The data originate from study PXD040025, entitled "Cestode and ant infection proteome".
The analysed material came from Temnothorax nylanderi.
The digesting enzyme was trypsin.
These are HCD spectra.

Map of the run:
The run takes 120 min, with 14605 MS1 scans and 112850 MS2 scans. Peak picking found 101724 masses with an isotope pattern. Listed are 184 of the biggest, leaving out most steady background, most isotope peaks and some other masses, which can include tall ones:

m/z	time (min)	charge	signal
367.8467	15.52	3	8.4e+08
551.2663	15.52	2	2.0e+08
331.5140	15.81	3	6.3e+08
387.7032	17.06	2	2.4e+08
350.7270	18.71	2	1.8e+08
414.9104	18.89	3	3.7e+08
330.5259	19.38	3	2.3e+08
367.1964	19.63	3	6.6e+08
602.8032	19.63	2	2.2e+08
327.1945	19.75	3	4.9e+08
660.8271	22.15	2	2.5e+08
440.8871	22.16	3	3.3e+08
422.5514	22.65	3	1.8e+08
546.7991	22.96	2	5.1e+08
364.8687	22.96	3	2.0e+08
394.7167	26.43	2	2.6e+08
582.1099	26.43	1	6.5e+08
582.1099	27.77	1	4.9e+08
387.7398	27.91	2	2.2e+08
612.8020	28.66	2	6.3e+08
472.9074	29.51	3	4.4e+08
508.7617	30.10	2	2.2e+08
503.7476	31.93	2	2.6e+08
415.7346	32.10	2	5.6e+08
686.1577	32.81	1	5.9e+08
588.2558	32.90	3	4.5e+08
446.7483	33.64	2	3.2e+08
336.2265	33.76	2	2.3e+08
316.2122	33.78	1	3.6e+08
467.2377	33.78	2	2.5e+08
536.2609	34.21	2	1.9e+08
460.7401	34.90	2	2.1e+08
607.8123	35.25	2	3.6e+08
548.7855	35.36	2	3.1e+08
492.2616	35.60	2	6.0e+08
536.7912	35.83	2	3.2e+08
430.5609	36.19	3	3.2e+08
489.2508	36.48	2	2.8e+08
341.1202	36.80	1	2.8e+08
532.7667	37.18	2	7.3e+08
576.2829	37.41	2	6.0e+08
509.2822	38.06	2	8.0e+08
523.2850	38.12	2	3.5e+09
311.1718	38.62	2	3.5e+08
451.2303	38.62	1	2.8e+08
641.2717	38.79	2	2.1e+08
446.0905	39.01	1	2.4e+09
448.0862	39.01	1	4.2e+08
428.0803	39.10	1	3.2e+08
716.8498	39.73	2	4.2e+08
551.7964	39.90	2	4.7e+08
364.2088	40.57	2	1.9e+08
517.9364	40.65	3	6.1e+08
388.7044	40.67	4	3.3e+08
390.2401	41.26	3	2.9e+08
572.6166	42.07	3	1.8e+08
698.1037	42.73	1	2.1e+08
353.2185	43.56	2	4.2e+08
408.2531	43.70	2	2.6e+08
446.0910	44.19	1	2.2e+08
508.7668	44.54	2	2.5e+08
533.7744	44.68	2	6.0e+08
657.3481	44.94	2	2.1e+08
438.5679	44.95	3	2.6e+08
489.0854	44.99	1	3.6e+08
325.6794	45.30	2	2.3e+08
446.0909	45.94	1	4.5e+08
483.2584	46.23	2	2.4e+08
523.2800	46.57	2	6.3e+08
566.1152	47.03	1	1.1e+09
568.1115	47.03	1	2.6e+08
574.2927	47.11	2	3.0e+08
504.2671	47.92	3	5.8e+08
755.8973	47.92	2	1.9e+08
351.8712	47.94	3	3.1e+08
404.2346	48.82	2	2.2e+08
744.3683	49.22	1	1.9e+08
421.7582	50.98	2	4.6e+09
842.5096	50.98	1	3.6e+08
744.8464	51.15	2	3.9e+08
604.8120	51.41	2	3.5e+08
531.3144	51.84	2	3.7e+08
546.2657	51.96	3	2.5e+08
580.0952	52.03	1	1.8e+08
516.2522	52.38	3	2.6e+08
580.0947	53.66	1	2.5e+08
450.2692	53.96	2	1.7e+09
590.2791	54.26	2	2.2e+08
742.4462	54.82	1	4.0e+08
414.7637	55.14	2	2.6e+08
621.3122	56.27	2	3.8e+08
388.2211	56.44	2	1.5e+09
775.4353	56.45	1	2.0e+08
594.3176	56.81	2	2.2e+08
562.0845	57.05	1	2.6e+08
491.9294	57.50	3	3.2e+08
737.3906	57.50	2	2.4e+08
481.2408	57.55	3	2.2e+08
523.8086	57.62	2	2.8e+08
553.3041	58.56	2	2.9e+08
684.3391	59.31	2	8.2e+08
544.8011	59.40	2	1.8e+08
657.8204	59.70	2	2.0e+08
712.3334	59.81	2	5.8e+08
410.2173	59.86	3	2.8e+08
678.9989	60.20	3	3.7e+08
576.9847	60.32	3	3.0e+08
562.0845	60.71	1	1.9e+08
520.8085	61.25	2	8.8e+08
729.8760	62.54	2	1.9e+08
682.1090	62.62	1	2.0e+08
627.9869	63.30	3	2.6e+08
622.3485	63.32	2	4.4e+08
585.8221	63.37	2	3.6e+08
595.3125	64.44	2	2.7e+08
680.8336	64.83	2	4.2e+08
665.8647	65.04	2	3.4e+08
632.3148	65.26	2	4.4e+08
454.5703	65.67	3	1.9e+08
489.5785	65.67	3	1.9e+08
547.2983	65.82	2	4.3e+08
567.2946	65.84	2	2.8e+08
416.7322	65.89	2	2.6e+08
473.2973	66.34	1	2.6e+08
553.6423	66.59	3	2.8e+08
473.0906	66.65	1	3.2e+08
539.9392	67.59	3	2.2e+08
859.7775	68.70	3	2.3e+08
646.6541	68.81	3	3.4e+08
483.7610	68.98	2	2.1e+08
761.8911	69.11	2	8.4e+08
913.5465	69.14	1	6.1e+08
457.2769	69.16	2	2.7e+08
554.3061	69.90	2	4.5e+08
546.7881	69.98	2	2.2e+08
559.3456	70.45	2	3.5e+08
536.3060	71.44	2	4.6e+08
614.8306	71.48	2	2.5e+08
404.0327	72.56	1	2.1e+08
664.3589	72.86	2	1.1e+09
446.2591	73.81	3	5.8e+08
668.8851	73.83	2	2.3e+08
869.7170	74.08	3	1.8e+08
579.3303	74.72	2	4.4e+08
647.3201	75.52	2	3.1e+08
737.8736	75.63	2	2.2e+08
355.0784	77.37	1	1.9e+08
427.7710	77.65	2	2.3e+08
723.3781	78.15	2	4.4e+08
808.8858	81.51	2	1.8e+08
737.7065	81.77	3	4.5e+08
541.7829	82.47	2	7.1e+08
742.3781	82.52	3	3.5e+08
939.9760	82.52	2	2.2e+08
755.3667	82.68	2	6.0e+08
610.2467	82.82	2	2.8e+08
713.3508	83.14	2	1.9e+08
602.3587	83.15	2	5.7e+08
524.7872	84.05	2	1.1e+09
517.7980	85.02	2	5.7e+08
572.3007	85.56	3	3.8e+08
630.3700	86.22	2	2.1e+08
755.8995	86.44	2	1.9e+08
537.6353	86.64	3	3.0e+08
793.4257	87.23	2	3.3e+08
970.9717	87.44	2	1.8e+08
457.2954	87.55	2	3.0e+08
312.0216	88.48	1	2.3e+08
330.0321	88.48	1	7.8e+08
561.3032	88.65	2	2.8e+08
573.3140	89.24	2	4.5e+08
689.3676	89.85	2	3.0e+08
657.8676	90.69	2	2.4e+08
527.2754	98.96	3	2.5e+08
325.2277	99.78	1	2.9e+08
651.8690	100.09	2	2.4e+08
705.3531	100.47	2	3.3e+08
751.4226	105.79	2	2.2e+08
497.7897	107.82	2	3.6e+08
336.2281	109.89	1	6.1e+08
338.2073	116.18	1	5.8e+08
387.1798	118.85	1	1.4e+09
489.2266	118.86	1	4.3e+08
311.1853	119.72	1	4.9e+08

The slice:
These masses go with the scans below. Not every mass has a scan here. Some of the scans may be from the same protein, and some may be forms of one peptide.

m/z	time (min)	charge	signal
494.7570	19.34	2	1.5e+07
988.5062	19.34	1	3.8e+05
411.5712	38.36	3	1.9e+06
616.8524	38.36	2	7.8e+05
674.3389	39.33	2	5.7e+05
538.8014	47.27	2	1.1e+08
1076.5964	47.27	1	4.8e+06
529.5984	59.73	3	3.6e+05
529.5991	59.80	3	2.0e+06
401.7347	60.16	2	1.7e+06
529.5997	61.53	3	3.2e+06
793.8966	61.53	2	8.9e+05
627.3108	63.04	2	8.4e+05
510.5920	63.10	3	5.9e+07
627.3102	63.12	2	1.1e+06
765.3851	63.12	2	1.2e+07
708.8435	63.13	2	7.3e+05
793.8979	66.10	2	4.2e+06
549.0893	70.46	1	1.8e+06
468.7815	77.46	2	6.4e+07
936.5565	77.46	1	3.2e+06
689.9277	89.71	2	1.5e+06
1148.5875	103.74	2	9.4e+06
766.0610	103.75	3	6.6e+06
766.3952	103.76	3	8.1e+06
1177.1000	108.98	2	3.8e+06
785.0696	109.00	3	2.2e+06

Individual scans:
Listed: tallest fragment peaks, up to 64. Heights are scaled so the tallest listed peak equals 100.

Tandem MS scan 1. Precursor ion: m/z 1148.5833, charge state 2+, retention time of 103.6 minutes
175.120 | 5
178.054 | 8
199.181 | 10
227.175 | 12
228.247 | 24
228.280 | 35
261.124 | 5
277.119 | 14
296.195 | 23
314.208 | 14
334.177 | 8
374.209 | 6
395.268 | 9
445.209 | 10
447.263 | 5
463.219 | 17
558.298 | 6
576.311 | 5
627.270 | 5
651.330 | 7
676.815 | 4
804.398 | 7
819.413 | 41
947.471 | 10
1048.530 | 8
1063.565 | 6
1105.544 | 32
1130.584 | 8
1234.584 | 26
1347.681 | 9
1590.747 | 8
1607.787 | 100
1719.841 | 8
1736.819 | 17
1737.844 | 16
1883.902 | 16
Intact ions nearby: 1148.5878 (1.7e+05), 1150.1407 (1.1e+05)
Annotated peaks: 175.120 y1, 651.330 y5, 819.413 y7, 947.471 y8, 1048.530 y9, 1105.544 y10, 1234.584 y11, 1347.681 y12, 1607.787 y14, 804.398 y14^2, 1736.819 y15, 1883.902 y16, 227.175 b2, 314.208 b3, 1590.747 y14-17, 296.195 b3-18, 395.268 b4-18, 199.181 a2, 261.124 int PY, 277.119 int FE, 334.177 int SVF, 374.209 int PYL, 447.263 int ISVF, 463.219 int SVFE
Peptide: IISVFEPYLEGTQPASNFQR [very high]
Protein: Vitellogenin (DBV15_01195, A0A4S2JB42, Temnothorax longispinosus)

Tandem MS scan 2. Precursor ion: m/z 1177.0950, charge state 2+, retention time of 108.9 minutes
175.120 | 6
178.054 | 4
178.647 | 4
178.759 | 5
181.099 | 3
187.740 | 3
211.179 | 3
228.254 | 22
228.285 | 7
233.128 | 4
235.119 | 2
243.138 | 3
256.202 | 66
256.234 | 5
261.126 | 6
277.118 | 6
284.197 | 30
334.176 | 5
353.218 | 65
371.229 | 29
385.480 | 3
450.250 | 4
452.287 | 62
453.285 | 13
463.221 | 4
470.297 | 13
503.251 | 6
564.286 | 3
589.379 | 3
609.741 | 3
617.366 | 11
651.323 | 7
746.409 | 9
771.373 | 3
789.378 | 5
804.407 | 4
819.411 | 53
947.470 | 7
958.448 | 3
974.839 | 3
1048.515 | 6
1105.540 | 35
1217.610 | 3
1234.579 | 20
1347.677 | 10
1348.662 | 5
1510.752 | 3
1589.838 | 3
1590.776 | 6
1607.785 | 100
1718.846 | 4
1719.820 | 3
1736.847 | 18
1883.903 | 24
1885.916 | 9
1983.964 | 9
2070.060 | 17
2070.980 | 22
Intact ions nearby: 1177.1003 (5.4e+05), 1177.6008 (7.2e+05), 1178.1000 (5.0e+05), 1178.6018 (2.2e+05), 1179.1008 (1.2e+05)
Against scan 1, the neutral mass is about 57.02 Da heavier. Shared peaks include scan 1's y9, y10, y11, y12, y14, y14^2, y15 and y16. Shifted by that mass: scan 1's b2 to 284.197, b3 to 371.229.
Annotated peaks: 175.120 y1, 450.250 y3, 564.286 y4, 651.323 y5, 819.411 y7, 947.470 y8, 1048.515 y9, 1105.540 y10, 1234.579 y11, 1347.677 y12, 1510.752 y13, 1607.785 y14, 804.407 y14^2, 1736.847 y15, 1883.903 y16, 284.197 b2, 371.229 b3, 470.297 b4, 617.366 b5, 746.409 b6, 1590.776 y14-17, 1719.820 y15-17, 353.218 b3-18, 452.287 b4-18, 1885.916 b17-18, 256.202 a2, 233.128 int PY-28, 261.126 int PY, 277.118 int FE, 334.176 int SVF, 463.221 int SVFE, 503.251 int EPYL
Peptide: [Carbamidomethyl]-IISVFEPYLEGTQPASNFQR [moderate]
Protein: Vitellogenin (DBV15_01195, A0A4S2JB42, Temnothorax longispinosus), if the peptide is right

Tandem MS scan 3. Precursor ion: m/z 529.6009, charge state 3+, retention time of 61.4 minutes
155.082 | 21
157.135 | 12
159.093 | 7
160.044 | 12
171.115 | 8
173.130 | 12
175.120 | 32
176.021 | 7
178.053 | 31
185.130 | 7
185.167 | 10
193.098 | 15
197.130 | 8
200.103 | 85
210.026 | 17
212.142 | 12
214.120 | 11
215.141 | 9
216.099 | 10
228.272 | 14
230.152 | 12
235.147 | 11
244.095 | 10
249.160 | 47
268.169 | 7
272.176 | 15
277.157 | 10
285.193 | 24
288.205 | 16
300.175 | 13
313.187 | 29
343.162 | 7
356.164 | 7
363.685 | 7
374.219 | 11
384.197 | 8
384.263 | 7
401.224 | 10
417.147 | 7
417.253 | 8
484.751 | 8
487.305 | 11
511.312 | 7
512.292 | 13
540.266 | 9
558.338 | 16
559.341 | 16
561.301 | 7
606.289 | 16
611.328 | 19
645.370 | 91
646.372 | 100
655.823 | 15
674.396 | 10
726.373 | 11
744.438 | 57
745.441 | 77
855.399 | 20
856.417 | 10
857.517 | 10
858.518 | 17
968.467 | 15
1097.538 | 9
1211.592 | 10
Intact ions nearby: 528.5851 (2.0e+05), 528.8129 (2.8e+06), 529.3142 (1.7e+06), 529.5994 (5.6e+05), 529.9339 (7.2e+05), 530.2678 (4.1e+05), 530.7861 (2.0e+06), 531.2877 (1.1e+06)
Annotated peaks: 175.120 y1, 288.205 y2, 417.253 y3, 611.328 y4, 363.685 y5^2, 855.399 y6, 484.751 y7^2, 1097.538 y8, 606.289 y9^2, 655.823 y10^2, 277.157 b2, 540.266 y8-18^2, 249.160 a2
Peptide: LYVNELEDH[Carbamidomethyl]EIR [high]
Protein: Vitellogenin (DBV15_01195, A0A4S2JB42, Temnothorax longispinosus)

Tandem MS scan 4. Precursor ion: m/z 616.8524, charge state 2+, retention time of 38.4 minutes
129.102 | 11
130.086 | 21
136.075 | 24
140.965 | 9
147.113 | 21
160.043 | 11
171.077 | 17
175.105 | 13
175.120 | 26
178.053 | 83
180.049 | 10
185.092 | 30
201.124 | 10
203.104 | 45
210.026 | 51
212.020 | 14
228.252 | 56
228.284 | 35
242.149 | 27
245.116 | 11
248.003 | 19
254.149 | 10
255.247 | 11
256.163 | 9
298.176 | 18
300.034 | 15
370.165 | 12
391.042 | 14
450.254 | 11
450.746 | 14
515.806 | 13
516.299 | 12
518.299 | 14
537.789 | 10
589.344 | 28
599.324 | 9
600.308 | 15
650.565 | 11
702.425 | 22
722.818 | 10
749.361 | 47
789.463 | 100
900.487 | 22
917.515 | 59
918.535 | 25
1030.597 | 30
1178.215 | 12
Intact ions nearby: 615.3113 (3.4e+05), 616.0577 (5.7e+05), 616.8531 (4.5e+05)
Annotated peaks: 175.120 y1, 518.299 y4, 589.344 y5, 702.425 y6, 789.463 y7, 917.515 y8, 1030.597 y9, 515.806 y9^2, 203.104 b2, 900.487 y8-17, 450.254 y8-18^2, 450.746 y8-17^2, 185.092 b2-18, 298.176 b3-18, 175.105 a2, 201.124 int SL, 242.149 int LQ
Peptide: TTLQSLANTKR [very high]
Protein: Vitellogenin (DBV15_01195, A0A4S2JB42, Temnothorax longispinosus)

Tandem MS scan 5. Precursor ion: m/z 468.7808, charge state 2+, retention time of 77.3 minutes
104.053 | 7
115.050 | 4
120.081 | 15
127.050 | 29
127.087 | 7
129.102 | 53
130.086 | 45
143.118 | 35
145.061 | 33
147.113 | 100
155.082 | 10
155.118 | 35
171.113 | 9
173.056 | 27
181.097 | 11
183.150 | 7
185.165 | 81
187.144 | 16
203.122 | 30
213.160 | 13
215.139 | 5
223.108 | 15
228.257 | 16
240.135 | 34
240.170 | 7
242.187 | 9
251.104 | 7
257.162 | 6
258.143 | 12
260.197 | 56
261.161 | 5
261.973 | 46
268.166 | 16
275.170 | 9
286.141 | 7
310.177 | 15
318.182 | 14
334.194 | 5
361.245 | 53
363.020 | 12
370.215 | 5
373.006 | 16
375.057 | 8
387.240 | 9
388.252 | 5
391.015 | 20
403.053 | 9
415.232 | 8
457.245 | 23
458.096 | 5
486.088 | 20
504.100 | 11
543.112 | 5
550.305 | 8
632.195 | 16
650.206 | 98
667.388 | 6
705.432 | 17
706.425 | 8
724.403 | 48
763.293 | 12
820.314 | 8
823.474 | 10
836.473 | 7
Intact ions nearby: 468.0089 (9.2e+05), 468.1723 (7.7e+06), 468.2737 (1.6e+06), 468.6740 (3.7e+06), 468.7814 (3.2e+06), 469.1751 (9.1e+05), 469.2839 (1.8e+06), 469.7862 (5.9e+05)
Annotated peaks: 147.113 y1, 310.177 y2, 457.245 y3, 667.388 y5, 334.194 y5^2, 724.403 y6, 823.474 y7, 213.160 b2, 129.102 y1-18, 130.086 y1-17, 185.165 a2, 242.187 a3, 268.166 int GPI, 415.232 int GPIF, 120.081 Imm-F
Peptide: LVGPIFYK [very high]
Protein: Vitellogenin (DBV15_01195, A0A4S2JB42, Temnothorax longispinosus)

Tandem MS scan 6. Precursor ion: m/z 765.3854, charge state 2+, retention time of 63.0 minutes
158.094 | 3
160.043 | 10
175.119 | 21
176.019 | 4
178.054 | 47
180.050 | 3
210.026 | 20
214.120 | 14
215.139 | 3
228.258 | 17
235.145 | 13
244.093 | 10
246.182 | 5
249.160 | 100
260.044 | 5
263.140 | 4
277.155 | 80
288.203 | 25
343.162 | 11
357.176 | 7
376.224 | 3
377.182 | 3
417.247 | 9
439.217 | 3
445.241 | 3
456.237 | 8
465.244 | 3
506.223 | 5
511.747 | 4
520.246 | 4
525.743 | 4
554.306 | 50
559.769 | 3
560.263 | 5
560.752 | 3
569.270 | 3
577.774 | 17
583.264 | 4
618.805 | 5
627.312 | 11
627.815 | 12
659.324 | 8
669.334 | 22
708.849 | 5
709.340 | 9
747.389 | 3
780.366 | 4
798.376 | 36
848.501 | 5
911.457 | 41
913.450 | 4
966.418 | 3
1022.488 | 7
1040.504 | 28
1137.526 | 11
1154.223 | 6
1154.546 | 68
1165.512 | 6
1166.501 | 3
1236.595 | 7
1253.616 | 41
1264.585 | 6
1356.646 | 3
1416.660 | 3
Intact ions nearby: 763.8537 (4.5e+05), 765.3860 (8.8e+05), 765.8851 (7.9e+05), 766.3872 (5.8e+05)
Compared with scan 3, this peptide measures about 57.02 Da lighter. Shared peaks include that scan's b2, y1, y2 and y3. Shifted by that mass, divided by the ion's charge: that scan's y4 to 554.306, y6 to 798.376, y7^2 to 456.237, y8 to 1040.504, y9^2 to 577.774.
Annotated peaks: 175.119 y1, 288.203 y2, 417.247 y3, 554.306 y4, 669.334 y5, 798.376 y6, 911.457 y7, 456.237 y7^2, 1040.504 y8, 1154.546 y9, 577.774 y9^2, 1253.616 y10, 627.312 y10^2, 708.849 y11^2, 277.155 b2, 376.224 b3, 158.094 y1-17, 780.366 y6-18, 1022.488 y8-18, 511.747 y8-18^2, 1137.526 y9-17, 569.270 y9-17^2, 1236.595 y10-17, 249.160 a2, 214.120 int VN, 235.145 int YV-28, 244.093 int NE, 263.140 int YV, 343.162 int VNE, 357.176 int NEL, 377.182 int YVN, 506.223 int YVNE, 627.815 y10^2+i
Peptide: LYVNELEDHEIR [very high]
Protein: Vitellogenin (DBV15_01195, A0A4S2JB42, Temnothorax longispinosus)

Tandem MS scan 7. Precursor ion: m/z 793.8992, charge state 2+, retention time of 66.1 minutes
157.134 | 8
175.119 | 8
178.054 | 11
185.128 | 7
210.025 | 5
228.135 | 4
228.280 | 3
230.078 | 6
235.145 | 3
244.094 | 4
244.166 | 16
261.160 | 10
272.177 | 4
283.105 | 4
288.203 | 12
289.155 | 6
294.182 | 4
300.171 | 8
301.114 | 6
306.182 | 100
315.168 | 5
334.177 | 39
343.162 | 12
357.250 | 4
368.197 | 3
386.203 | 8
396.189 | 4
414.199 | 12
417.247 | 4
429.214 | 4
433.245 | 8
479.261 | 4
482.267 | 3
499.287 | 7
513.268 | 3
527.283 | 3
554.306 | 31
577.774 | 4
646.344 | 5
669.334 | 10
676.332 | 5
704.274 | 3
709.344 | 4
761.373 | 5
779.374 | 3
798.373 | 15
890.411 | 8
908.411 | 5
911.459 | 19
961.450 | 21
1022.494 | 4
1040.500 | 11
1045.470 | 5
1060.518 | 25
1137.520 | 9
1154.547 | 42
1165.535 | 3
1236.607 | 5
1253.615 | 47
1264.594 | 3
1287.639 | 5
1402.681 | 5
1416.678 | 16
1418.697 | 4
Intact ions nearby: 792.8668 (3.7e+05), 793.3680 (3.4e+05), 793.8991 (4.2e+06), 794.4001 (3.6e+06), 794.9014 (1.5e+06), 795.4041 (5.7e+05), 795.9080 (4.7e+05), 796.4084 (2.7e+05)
Same neutral mass as scan 3, in a different charge state, but 5 min later. A modification may sit on another residue here, which would move the fragments between the two sites. The peaks in common include that scan's y1, y2 and y3.
Annotated peaks: 175.119 y1, 288.203 y2, 417.247 y3, 554.306 y4, 669.334 y5, 798.373 y6, 911.459 y7, 1040.500 y8, 1154.547 y9, 577.774 y9^2, 1253.615 y10, 1416.678 y11, 334.177 b2, 433.245 b3, 676.332 b5, 1022.494 y8-18, 1137.520 y9-17, 306.182 a2, 244.094 int NE, 343.162 int VNE
Peptide: [Carbamidomethyl]-LYVNELEDHEIR [high]
Protein: Vitellogenin (DBV15_01195, A0A4S2JB42, Temnothorax longispinosus)

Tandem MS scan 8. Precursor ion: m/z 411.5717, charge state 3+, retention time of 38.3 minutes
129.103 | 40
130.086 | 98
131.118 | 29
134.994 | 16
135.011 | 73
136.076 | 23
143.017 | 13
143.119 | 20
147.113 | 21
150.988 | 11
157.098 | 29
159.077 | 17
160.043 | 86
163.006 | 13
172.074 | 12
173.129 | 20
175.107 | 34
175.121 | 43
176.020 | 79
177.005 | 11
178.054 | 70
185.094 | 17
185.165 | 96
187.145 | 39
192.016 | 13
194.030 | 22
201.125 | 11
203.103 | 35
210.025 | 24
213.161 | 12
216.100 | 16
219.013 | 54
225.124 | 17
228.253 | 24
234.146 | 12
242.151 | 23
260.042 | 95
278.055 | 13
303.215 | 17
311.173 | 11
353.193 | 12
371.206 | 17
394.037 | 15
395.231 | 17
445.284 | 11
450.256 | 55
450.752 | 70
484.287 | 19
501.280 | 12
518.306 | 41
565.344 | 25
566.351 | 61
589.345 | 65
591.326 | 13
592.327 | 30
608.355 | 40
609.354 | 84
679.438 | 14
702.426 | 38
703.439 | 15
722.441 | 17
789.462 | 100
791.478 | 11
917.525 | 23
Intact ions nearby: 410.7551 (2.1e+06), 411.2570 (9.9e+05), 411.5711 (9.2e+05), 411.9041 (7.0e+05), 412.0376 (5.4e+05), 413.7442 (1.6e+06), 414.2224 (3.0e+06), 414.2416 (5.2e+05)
The same neutral mass as scan 4, in a different charge state and at about the same time. The peaks in common include that scan's b2, y1, y4, y5, y6, y7 and y8.
Annotated peaks: 175.121 y1, 303.215 y2, 518.306 y4, 589.345 y5, 702.426 y6, 789.462 y7, 395.231 y7^2, 917.525 y8, 203.103 b2, 501.280 y4-17, 450.256 y8-18^2, 450.752 y8-17^2, 185.094 b2-18, 175.107 a2
Peptide: TTLQSLANTKR [very high]
Protein: Vitellogenin (DBV15_01195, A0A4S2JB42, Temnothorax longispinosus)

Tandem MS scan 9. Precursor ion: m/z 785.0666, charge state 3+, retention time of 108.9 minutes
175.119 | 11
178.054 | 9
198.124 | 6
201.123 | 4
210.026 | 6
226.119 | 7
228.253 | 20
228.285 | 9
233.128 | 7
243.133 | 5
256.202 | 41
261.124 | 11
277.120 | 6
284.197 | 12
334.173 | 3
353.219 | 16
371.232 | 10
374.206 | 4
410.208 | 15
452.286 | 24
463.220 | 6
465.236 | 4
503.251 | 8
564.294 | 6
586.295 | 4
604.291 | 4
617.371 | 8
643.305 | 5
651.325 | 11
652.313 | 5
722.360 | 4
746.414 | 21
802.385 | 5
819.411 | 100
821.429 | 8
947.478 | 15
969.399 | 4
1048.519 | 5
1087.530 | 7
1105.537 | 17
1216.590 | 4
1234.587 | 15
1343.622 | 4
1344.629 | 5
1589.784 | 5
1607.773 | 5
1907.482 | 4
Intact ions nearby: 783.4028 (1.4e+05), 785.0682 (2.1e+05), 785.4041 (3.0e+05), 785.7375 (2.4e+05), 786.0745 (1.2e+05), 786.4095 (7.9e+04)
Compared with scan 1, the neutral mass is about 57.03 Da heavier. The peaks in common include that scan's y1, y5, y7, y8, y9, y10, y11 and y14. Moved by the same mass: that scan's b2 to 284.197, b3 to 371.232.
Annotated peaks: 175.119 y1, 564.294 y4, 651.325 y5, 722.360 y6, 819.411 y7, 410.208 y7^2, 947.478 y8, 1048.519 y9, 1105.537 y10, 1234.587 y11, 1607.773 y14, 284.197 b2, 371.232 b3, 617.371 b5, 746.414 b6, 802.385 y7-17, 465.236 y8-18^2, 1087.530 y10-18, 1216.590 y11-18, 1589.784 y14-18, 353.219 b3-18, 452.286 b4-18, 256.202 a2, 198.124 int QP-28, 201.123 int IS, 226.119 int QP, 233.128 int PY-28, 243.133 int LE, 261.124 int PY, 277.120 int FE, 374.206 int PYL, 463.220 int SVFE, 503.251 int EPYL
Peptide: [Carbamidomethyl]-IISVFEPYLEGTQPASNFQR [moderate]
Protein: Vitellogenin (DBV15_01195, A0A4S2JB42, Temnothorax longispinosus), if the peptide is right

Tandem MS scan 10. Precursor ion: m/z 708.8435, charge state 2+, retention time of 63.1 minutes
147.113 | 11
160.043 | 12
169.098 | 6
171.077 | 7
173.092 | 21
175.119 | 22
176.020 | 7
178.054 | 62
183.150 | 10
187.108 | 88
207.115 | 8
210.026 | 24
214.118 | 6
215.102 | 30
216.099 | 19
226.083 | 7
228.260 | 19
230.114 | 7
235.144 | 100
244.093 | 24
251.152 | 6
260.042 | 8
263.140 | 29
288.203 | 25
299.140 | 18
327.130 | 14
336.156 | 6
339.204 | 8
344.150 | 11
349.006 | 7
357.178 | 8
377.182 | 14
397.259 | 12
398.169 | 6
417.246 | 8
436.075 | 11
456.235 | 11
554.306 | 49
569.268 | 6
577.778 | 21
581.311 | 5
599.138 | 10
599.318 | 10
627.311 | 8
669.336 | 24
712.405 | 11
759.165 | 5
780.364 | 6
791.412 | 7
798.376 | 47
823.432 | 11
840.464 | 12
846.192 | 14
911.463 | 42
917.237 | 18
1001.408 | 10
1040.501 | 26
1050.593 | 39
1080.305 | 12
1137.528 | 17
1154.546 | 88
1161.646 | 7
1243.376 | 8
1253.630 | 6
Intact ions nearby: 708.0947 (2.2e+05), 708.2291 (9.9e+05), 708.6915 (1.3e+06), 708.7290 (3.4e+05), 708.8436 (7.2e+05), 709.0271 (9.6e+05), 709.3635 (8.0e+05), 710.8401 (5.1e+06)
Relative to scan 6, this peptide measures about 113.08 Da lighter. The two peak together, so the shorter may have broken off the longer in the ion source. Shared peaks include that scan's y6, y7, y7^2, y8, y9, y9^2, y10 and y10^2. Moved by the same mass: scan 6's b3 to 263.140 (b2 here).
Annotated peaks: 175.119 y1, 288.203 y2, 417.246 y3, 554.306 y4, 669.336 y5, 798.376 y6, 911.463 y7, 456.235 y7^2, 1040.501 y8, 1154.546 y9, 577.778 y9^2, 1253.630 y10, 627.311 y10^2, 263.140 b2, 377.182 b3, 780.364 y6-18, 1137.528 y9-17, 569.268 y9-17^2, 235.144 a2, 214.118 int VN, 216.099 int NE-28, 226.083 int NE-18, 244.093 int NE, 357.178 int NEL
Peptide: YVNELEDHEIR [very high]
Protein: Vitellogenin (DBV15_01195, A0A4S2JB42, Temnothorax longispinosus)

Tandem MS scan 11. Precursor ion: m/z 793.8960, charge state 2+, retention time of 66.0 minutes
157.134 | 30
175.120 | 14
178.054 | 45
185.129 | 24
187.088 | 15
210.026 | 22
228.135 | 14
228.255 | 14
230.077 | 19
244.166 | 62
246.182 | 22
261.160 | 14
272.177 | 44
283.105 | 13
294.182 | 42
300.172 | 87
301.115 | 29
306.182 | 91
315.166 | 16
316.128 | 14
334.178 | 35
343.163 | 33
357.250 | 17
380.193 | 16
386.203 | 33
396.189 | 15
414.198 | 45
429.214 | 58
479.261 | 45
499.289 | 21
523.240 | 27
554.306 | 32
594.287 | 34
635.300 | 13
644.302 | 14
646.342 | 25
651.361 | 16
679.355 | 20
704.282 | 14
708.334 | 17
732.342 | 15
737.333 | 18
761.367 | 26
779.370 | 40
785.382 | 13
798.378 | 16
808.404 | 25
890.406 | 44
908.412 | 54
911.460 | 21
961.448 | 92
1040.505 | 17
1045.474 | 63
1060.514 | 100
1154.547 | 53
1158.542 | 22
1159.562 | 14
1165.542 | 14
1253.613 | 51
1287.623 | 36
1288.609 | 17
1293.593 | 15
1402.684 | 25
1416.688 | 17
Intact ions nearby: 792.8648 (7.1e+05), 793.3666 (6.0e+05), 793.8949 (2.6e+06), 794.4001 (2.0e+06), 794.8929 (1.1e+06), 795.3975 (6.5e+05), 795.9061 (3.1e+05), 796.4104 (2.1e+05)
The same precursor as scan 7 and at about the same time. The peaks in common include that scan's y1, y4, y6, y7, y8, y9, y10 and y11.
Annotated peaks: 175.120 y1, 554.306 y4, 798.378 y6, 911.460 y7, 1040.505 y8, 1154.547 y9, 1253.613 y10, 1416.688 y11, 334.178 b2, 306.182 a2, 785.382 prec-17^2
Peptide: [Carbamidomethyl]-LYVNELEDHEIR [moderate]
Protein: Vitellogenin (DBV15_01195, A0A4S2JB42, Temnothorax longispinosus), if the peptide is right

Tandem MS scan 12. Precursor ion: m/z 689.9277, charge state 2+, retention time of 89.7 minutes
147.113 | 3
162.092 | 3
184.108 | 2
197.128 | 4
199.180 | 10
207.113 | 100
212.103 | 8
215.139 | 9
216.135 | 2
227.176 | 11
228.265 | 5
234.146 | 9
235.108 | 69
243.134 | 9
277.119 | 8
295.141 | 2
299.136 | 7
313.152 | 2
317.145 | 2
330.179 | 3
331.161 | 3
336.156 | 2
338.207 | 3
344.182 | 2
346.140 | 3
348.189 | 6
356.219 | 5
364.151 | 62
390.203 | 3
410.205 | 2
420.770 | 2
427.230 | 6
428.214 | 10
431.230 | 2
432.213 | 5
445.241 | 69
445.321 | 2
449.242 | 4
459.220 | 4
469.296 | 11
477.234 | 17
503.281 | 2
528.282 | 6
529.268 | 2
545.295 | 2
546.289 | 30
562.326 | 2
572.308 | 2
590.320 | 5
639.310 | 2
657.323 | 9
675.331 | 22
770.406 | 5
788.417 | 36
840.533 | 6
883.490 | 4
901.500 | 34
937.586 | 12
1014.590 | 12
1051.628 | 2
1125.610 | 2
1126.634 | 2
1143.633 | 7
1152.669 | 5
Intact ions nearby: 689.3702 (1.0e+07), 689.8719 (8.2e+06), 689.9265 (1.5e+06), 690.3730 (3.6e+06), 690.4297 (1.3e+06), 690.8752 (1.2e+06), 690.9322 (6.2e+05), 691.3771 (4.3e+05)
Annotated peaks: 840.533 y7, 420.770 y7^2, 937.586 y8, 469.296 y8^2, 1051.628 y9, 1152.669 y10, 227.176 b2, 199.180 a2
Peptide: ILTNPPLITLQR [very low]
Protein: Vitellogenin (DBV15_01195, A0A4S2JB42, Temnothorax longispinosus), if the peptide is right

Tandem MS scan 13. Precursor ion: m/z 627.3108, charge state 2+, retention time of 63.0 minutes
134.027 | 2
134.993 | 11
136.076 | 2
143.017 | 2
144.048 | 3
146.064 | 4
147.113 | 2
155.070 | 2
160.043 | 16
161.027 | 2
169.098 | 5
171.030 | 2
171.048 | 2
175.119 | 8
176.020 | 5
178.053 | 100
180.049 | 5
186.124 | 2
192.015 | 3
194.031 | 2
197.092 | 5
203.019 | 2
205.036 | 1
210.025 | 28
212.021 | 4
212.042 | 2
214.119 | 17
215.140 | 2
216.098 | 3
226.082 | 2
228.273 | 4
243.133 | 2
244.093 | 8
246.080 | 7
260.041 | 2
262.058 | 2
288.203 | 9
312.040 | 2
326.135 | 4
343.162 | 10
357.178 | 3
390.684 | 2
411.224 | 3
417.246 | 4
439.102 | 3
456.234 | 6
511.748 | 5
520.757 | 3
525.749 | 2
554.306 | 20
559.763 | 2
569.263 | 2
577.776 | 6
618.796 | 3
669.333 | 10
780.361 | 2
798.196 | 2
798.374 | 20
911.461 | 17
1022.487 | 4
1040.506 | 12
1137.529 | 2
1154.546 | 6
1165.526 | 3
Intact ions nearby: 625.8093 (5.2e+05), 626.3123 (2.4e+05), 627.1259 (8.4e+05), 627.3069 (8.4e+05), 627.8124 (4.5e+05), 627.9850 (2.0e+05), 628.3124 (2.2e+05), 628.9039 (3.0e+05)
Against scan 10, the neutral mass is about 163.07 Da lighter. Shared peaks include scan 10's y4, y5, y6, y7, y7^2, y8, y9 and y9^2. Moved by the same mass: that scan's b3 to 214.119 (b2 here).
Annotated peaks: 175.119 y1, 288.203 y2, 417.246 y3, 554.306 y4, 669.333 y5, 798.374 y6, 911.461 y7, 456.234 y7^2, 1040.506 y8, 520.757 y8^2, 1154.546 y9, 577.776 y9^2, 214.119 b2, 343.162 b3, 780.361 y6-18, 390.684 y6-18^2, 1022.487 y8-18, 511.748 y8-18^2, 1137.529 y9-17, 569.263 y9-17^2, 197.092 b2-17, 326.135 b3-17, 186.124 a2, 618.796 prec-17^2, 215.140 int EL-28, 216.098 int NE-28, 226.082 int NE-18, 243.133 int EL, 244.093 int NE, 357.178 int NEL
Peptide: VNELEDHEIR [very high]
Protein: Vitellogenin (DBV15_01195, A0A4S2JB42, Temnothorax longispinosus)

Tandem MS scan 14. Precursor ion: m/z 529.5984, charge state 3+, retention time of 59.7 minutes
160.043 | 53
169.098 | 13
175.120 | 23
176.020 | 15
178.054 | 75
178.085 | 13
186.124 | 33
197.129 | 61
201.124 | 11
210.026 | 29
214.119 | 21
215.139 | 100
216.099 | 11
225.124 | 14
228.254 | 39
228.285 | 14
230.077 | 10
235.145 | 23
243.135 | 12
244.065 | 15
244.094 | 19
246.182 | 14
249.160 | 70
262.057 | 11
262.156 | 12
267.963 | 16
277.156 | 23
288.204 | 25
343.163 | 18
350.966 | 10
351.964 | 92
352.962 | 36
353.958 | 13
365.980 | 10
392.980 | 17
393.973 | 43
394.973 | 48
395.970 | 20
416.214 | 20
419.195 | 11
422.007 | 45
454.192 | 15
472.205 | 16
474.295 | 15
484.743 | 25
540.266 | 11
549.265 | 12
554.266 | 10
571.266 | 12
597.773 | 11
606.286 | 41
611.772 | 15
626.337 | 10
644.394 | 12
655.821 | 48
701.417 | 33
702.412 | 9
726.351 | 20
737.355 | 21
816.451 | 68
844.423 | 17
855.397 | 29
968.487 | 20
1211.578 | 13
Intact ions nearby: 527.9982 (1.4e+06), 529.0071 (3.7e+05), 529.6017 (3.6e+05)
Same precursor as scan 3, but 2 min earlier. The peaks in common include scan 3's b2, y1, y2, y6, y7^2, y9^2 and y10^2.
Annotated peaks: 175.120 y1, 288.204 y2, 726.351 y5, 855.397 y6, 968.487 y7, 484.743 y7^2, 549.265 y8^2, 1211.578 y9, 606.286 y9^2, 655.821 y10^2, 737.355 y11^2, 277.156 b2, 419.195 y6-18^2, 540.266 y8-18^2, 597.773 y9-17^2, 844.423 b7-17, 249.160 a2, 343.163 int VNE
Peptide: LYVNELEDH[Carbamidomethyl]EIR [low]; or LYVNELEDHE[Carbamidomethyl]IR [very low]; or LYVNELED[Carbamidomethyl]HEIR [very low]
Positional isomers that this scan does not fully resolve.
Protein: Vitellogenin (DBV15_01195, A0A4S2JB42, Temnothorax longispinosus), if the peptide is right

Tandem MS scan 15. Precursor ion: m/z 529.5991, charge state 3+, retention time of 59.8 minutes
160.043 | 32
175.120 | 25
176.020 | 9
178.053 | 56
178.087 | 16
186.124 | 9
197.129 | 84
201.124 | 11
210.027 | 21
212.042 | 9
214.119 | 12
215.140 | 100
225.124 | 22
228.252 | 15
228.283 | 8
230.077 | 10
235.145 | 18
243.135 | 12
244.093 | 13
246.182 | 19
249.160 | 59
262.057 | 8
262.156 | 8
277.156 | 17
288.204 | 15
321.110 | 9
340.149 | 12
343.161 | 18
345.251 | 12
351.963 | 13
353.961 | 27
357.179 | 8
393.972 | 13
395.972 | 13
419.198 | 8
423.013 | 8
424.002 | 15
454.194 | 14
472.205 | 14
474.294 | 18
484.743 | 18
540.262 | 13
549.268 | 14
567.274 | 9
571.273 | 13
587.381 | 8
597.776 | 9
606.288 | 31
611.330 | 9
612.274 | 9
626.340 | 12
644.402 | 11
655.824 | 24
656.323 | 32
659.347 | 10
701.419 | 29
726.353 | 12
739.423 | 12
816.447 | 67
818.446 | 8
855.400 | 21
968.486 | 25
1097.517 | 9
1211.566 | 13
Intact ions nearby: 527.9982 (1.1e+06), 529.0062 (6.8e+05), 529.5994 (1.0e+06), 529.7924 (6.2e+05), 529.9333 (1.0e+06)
Same precursor as scan 3, but 2 min earlier. Shared peaks include scan 3's y1, y2, y4, y6, y7^2, y8, y9^2 and y10^2.
Annotated peaks: 175.120 y1, 288.204 y2, 611.330 y4, 726.353 y5, 855.400 y6, 968.486 y7, 484.743 y7^2, 1097.517 y8, 549.268 y8^2, 1211.566 y9, 606.288 y9^2, 655.824 y10^2, 277.156 b2, 419.198 y6-18^2, 540.262 y8-18^2, 597.776 y9-17^2, 249.160 a2, 343.161 int VNE, 357.179 int NEL, 656.323 y10^2+i
Peptide: LYVNELEDH[Carbamidomethyl]EIR [low]; or LYVNELEDHE[Carbamidomethyl]IR [very low]
Positional isomers that this scan does not fully resolve.
Protein: Vitellogenin (DBV15_01195, A0A4S2JB42, Temnothorax longispinosus), if the peptide is right

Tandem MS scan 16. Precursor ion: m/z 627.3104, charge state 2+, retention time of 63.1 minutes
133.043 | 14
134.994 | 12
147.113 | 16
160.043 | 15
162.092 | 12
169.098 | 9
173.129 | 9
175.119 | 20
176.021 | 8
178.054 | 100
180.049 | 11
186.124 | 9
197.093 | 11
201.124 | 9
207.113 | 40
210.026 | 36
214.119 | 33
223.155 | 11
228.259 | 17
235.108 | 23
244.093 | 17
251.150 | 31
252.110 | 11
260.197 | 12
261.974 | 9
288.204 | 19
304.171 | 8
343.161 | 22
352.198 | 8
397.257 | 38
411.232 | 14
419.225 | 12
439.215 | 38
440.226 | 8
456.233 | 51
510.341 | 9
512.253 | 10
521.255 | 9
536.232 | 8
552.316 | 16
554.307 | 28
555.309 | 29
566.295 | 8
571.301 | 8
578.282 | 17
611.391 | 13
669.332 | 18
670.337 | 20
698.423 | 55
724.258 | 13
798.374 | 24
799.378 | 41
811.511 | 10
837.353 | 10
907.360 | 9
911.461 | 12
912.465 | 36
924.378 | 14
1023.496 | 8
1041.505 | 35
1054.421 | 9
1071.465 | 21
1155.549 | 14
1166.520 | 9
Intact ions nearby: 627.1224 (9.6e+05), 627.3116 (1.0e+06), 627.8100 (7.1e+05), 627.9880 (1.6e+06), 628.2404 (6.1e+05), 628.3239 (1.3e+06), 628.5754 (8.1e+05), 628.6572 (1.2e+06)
The same precursor as scan 13 and at about the same time. Recurring here: that scan's b3, y1, y2, y4, y5, y6, y7 and y7^2.
Annotated peaks: 175.119 y1, 288.204 y2, 554.307 y4, 669.332 y5, 798.374 y6, 911.461 y7, 456.233 y7^2, 214.119 b2, 343.161 b3, 197.093 b2-17, 439.215 b4-17, 186.124 a2
Peptide: VNELEDHEIR [very high]
Protein: Vitellogenin (DBV15_01195, A0A4S2JB42, Temnothorax longispinosus)

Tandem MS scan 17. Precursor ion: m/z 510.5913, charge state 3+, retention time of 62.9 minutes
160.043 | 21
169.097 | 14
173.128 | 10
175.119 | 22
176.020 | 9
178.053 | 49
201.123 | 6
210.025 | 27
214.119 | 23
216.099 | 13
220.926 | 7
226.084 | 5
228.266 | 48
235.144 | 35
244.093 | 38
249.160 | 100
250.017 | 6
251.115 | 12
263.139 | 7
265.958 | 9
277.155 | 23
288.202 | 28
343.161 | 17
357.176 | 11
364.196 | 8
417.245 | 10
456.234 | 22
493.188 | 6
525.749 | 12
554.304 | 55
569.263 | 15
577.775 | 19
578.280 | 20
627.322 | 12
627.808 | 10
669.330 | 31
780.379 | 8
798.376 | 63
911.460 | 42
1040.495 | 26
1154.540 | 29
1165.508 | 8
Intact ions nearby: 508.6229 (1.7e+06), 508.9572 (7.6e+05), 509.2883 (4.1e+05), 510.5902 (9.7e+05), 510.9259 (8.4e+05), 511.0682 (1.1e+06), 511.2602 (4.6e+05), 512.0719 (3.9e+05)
Same neutral mass as scan 6, at another charge and at about the same time. The peaks in common include that scan's y4, y5, y6, y7, y7^2, y8, y9 and y9^2.
Annotated peaks: 175.119 y1, 288.202 y2, 417.245 y3, 554.304 y4, 669.330 y5, 798.376 y6, 911.460 y7, 456.234 y7^2, 1040.495 y8, 1154.540 y9, 577.775 y9^2, 277.155 b2, 569.263 y9-17^2, 249.160 a2, 214.119 int VN, 216.099 int NE-28, 226.084 int NE-18, 235.144 int YV-28, 244.093 int NE, 263.139 int YV, 343.161 int VNE, 357.176 int NEL, 578.280 y9^2+i
Peptide: LYVNELEDHEIR [very high]
Protein: Vitellogenin (DBV15_01195, A0A4S2JB42, Temnothorax longispinosus)

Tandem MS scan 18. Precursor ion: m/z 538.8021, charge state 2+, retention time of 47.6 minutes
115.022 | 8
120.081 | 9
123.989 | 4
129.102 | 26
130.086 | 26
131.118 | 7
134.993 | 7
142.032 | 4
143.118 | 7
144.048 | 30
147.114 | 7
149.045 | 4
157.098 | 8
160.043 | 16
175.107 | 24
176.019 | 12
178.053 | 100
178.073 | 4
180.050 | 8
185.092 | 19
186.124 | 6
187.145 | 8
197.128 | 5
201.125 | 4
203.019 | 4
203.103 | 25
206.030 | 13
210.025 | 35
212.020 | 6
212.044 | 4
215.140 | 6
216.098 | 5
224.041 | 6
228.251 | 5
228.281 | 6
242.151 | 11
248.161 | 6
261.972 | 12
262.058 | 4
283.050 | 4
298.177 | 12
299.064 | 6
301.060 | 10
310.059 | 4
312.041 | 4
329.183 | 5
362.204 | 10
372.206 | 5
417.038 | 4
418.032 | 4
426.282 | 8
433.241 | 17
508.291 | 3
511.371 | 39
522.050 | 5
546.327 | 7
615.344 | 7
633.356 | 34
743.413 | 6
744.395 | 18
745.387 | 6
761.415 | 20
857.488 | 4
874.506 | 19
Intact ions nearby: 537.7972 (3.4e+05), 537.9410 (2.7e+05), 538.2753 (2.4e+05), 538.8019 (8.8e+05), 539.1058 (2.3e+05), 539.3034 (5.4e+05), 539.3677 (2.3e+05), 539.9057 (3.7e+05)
Compared with scan 4, the neutral mass is about 156.10 Da lighter. Recurring here: scan 4's b2. Moved by the same mass: scan 4's y4 to 362.204 (y3 here), y5 to 433.241 (y4 here), y6 to 546.327 (y5 here), y7 to 633.356 (y6 here), y8 to 761.415 (y7 here).
Annotated peaks: 147.114 y1, 248.161 y2, 362.204 y3, 433.241 y4, 546.327 y5, 633.356 y6, 761.415 y7, 874.506 y8, 203.103 b2, 129.102 y1-18, 130.086 y1-17, 615.344 y6-18, 743.413 y7-18, 744.395 y7-17, 372.206 y7-18^2, 185.092 b2-18, 298.177 b3-18, 175.107 a2, 329.183 int LQS
Peptide: TTLQSLANTK [very high]
Protein: Vitellogenin (DBV15_01195, A0A4S2JB42, Temnothorax longispinosus)

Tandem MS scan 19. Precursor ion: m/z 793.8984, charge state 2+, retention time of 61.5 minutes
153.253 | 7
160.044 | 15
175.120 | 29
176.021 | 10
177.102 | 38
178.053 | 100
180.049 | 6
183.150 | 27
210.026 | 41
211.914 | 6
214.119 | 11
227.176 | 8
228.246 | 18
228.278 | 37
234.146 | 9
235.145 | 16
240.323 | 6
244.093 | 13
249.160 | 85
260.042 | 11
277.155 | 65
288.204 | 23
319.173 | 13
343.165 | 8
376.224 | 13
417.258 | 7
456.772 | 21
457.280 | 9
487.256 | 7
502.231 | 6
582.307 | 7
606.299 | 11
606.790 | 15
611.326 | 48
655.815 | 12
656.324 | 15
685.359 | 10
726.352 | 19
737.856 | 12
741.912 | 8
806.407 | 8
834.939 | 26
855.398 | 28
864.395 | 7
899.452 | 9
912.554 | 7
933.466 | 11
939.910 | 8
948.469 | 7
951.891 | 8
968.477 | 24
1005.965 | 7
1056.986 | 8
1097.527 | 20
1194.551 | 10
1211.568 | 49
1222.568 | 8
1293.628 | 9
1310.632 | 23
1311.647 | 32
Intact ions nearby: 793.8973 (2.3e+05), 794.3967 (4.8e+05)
Same neutral mass as scan 3, at another charge and at about the same time. Recurring here: that scan's b2, y1, y2, y4, y6, y8 and y10^2.
Annotated peaks: 175.120 y1, 288.204 y2, 611.326 y4, 726.352 y5, 855.398 y6, 968.477 y7, 1097.527 y8, 1211.568 y9, 1310.632 y10, 655.815 y10^2, 277.155 b2, 376.224 b3, 1194.551 y9-17, 249.160 a2, 214.119 int VN, 244.093 int NE, 343.165 int VNE
Peptide: LYVNELEDH[Carbamidomethyl]EIR [low]; or LYVNELEDHE[Carbamidomethyl]IR [very low]
Positional isomers that this scan does not fully resolve.
Protein: Vitellogenin (DBV15_01195, A0A4S2JB42, Temnothorax longispinosus), if the peptide is right

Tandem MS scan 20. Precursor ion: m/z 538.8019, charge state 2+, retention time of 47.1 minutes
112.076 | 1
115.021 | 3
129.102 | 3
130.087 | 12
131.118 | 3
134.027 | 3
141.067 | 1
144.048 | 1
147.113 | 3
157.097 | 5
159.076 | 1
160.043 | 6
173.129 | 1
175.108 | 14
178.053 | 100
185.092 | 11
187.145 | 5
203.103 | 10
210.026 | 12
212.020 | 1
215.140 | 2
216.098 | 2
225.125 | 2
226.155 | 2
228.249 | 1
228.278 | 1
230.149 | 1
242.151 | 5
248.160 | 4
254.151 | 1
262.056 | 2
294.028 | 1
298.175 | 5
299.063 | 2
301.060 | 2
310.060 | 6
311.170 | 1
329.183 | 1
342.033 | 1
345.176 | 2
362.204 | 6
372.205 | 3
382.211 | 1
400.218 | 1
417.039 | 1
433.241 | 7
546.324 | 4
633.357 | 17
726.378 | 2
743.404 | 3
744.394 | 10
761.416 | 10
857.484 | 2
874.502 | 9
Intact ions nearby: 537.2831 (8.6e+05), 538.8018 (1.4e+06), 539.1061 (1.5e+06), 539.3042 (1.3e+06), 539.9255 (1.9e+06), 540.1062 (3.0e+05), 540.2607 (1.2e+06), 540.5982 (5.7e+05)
The same precursor as scan 18. Recurring here: that scan's y1, y2, y3, y4, y5, y6, y7 and y8.
Annotated peaks: 147.113 y1, 248.160 y2, 362.204 y3, 433.241 y4, 546.324 y5, 633.357 y6, 761.416 y7, 874.502 y8, 203.103 b2, 129.102 y1-18, 130.087 y1-17, 230.149 y2-18, 345.176 y3-17, 743.404 y7-18, 744.394 y7-17, 372.205 y7-18^2, 185.092 b2-18, 298.175 b3-18, 175.108 a2, 187.145 int TL-28, 215.140 int TL, 216.098 int QS, 242.151 int LQ, 311.170 int LQS-18, 329.183 int LQS, 400.218 int QSLA
Peptide: TTLQSLANTK [very high]
Protein: Vitellogenin (DBV15_01195, A0A4S2JB42, Temnothorax longispinosus)

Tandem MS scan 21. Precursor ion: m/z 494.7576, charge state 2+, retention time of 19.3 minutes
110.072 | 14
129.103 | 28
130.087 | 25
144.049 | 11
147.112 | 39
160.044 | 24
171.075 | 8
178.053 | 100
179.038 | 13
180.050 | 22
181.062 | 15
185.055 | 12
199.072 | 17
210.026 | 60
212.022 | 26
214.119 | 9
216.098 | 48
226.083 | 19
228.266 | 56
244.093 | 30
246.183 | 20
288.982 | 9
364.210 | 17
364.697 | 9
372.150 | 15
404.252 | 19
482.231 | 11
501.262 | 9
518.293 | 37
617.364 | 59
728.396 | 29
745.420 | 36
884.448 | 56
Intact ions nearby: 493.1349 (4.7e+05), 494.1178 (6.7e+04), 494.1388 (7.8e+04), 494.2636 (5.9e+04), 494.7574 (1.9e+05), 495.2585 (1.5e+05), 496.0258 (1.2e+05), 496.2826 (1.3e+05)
Annotated peaks: 147.112 y1, 246.183 y2, 404.252 y4, 518.293 y5, 617.364 y6, 745.420 y7, 244.093 b2, 372.150 b3, 129.103 y1-18, 130.087 y1-17, 501.262 y5-17, 728.396 y7-17, 364.210 y7-18^2, 364.697 y7-17^2, 226.083 b2-18, 216.098 a2, 214.119 int VN
Peptide: NEQVNSAVK [very high]
Protein: Vitellogenin (DBV15_01195, A0A4S2JB42, Temnothorax longispinosus)

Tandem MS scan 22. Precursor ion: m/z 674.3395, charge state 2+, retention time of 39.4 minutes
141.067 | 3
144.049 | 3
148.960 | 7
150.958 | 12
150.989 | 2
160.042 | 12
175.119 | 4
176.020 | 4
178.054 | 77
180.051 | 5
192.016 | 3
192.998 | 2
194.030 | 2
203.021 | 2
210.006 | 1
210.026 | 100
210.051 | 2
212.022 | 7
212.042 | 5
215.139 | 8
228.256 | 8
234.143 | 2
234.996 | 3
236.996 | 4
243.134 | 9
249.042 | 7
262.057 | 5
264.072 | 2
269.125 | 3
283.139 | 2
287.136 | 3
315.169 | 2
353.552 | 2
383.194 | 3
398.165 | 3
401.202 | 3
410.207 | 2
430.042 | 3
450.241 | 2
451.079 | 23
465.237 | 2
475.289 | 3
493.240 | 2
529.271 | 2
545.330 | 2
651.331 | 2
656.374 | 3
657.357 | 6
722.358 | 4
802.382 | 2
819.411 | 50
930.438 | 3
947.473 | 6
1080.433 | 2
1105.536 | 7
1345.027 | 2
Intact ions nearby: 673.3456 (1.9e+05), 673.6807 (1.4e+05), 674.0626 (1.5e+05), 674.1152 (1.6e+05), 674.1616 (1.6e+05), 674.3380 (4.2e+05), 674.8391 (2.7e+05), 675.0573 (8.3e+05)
Relative to scan 1, this peptide measures about 948.49 Da lighter. Shared peaks include that scan's y1, y5, y7, y8 and y10.
Annotated peaks: 175.119 y1, 450.241 y3, 651.331 y5, 722.358 y6, 819.411 y7, 410.207 y7^2, 947.473 y8, 1105.536 y10, 243.134 b2, 401.202 b4, 802.382 y7-17, 930.438 y8-17, 465.237 y8-18^2, 383.194 b4-18, 215.139 a2, 269.125 int GTQ-18, 287.136 int GTQ
Peptide: LEGTQPASNFQR [very high]
Protein: Vitellogenin (DBV15_01195, A0A4S2JB42, Temnothorax longispinosus)

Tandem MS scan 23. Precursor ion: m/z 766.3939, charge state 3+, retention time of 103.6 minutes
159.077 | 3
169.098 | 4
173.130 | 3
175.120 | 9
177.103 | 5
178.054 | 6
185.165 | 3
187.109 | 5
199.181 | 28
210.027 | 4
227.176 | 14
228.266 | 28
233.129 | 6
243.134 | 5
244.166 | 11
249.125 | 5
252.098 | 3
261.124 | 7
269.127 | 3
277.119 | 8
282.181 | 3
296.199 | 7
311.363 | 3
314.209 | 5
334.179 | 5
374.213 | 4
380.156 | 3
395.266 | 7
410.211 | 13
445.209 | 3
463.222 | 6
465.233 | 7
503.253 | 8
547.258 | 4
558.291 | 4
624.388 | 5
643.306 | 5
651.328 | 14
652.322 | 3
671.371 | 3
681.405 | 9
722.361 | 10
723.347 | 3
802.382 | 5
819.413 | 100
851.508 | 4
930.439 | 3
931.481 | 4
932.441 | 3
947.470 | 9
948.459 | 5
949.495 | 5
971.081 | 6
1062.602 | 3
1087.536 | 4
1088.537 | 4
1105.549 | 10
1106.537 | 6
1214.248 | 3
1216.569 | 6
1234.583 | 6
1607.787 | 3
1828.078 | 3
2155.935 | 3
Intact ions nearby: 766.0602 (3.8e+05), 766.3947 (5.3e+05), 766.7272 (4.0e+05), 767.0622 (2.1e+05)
Annotated peaks: 175.120 y1, 651.328 y5, 722.361 y6, 819.413 y7, 410.211 y7^2, 947.470 y8, 1105.549 y10, 1234.583 y11, 1607.787 y14, 227.176 b2, 314.209 b3, 949.495 b8, 1062.602 b9, 547.258 y4-17, 802.382 y7-17, 930.439 y8-17, 465.233 y8-18^2, 1087.536 y10-18, 1216.569 y11-18, 296.199 b3-18, 395.266 b4-18, 671.371 b6-18, 199.181 a2, 159.077 int GT, 169.098 int PA, 187.109 int SV, 233.129 int PY-28, 243.134 int LE, 249.125 int FE-28, 261.124 int PY, 277.119 int FE, 334.179 int SVF, 463.222 int SVFE, 503.253 int EPYL, 1088.537 y10-18+i
Peptide: IISVFEPYLEGTQPASNFQR at M+1 [very high]
Protein: Vitellogenin (DBV15_01195, A0A4S2JB42, Temnothorax longispinosus)

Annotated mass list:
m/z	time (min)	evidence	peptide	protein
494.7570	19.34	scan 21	NEQVNSAVK	Vitellogenin (A0A4S2JB42)
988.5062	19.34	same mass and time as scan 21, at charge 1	NEQVNSAVK	Vitellogenin (A0A4S2JB42)
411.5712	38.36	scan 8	TTLQSLANTKR	Vitellogenin (A0A4S2JB42)
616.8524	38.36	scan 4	TTLQSLANTKR	Vitellogenin (A0A4S2JB42)
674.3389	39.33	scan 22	LEGTQPASNFQR	Vitellogenin (A0A4S2JB42)
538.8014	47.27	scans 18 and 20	TTLQSLANTK	Vitellogenin (A0A4S2JB42)
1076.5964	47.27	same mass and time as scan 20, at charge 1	TTLQSLANTK	Vitellogenin (A0A4S2JB42)
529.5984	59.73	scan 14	LYVNELEDH[Carbamidomethyl]EIR (uncertain)	Vitellogenin (A0A4S2JB42), if the peptide is right
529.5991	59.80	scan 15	LYVNELEDH[Carbamidomethyl]EIR (uncertain)	Vitellogenin (A0A4S2JB42), if the peptide is right
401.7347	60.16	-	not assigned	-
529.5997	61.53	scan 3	LYVNELEDH[Carbamidomethyl]EIR	Vitellogenin (A0A4S2JB42)
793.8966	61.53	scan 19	LYVNELEDH[Carbamidomethyl]EIR (uncertain)	Vitellogenin (A0A4S2JB42), if the peptide is right
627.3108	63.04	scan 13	VNELEDHEIR	Vitellogenin (A0A4S2JB42)
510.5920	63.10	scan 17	LYVNELEDHEIR	Vitellogenin (A0A4S2JB42)
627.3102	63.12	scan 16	VNELEDHEIR	Vitellogenin (A0A4S2JB42)
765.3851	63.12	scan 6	LYVNELEDHEIR	Vitellogenin (A0A4S2JB42)
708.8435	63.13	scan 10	YVNELEDHEIR	Vitellogenin (A0A4S2JB42)
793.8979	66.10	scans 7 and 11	[Carbamidomethyl]-LYVNELEDHEIR	Vitellogenin (A0A4S2JB42)
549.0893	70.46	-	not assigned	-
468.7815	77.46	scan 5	LVGPIFYK	Vitellogenin (A0A4S2JB42)
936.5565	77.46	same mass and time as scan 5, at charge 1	LVGPIFYK	Vitellogenin (A0A4S2JB42)
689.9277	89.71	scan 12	ILTNPPLITLQR (only a guess)	Vitellogenin (A0A4S2JB42), if the peptide is right
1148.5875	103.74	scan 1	IISVFEPYLEGTQPASNFQR	Vitellogenin (A0A4S2JB42)
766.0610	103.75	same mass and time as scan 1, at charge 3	IISVFEPYLEGTQPASNFQR	Vitellogenin (A0A4S2JB42)
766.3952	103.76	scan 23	IISVFEPYLEGTQPASNFQR at M+1	Vitellogenin (A0A4S2JB42)
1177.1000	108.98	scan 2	[Carbamidomethyl]-IISVFEPYLEGTQPASNFQR (uncertain)	Vitellogenin (A0A4S2JB42), if the peptide is right
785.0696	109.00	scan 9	[Carbamidomethyl]-IISVFEPYLEGTQPASNFQR (uncertain)	Vitellogenin (A0A4S2JB42), if the peptide is right

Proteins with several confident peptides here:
- Scans 1, 3, 4, 5, 6, 7, 8, 10, 13, 16, 17, 18, 20, 21, 22 and 23: 9 peptides of Vitellogenin (DBV15_01195, A0A4S2JB42, Temnothorax longispinosus). These scans cover residues 281-300, 317-336 and 365-384 of its 4541 residues. Scans 2, 9, 11, 12, 14, 15 and 19 may belong here too.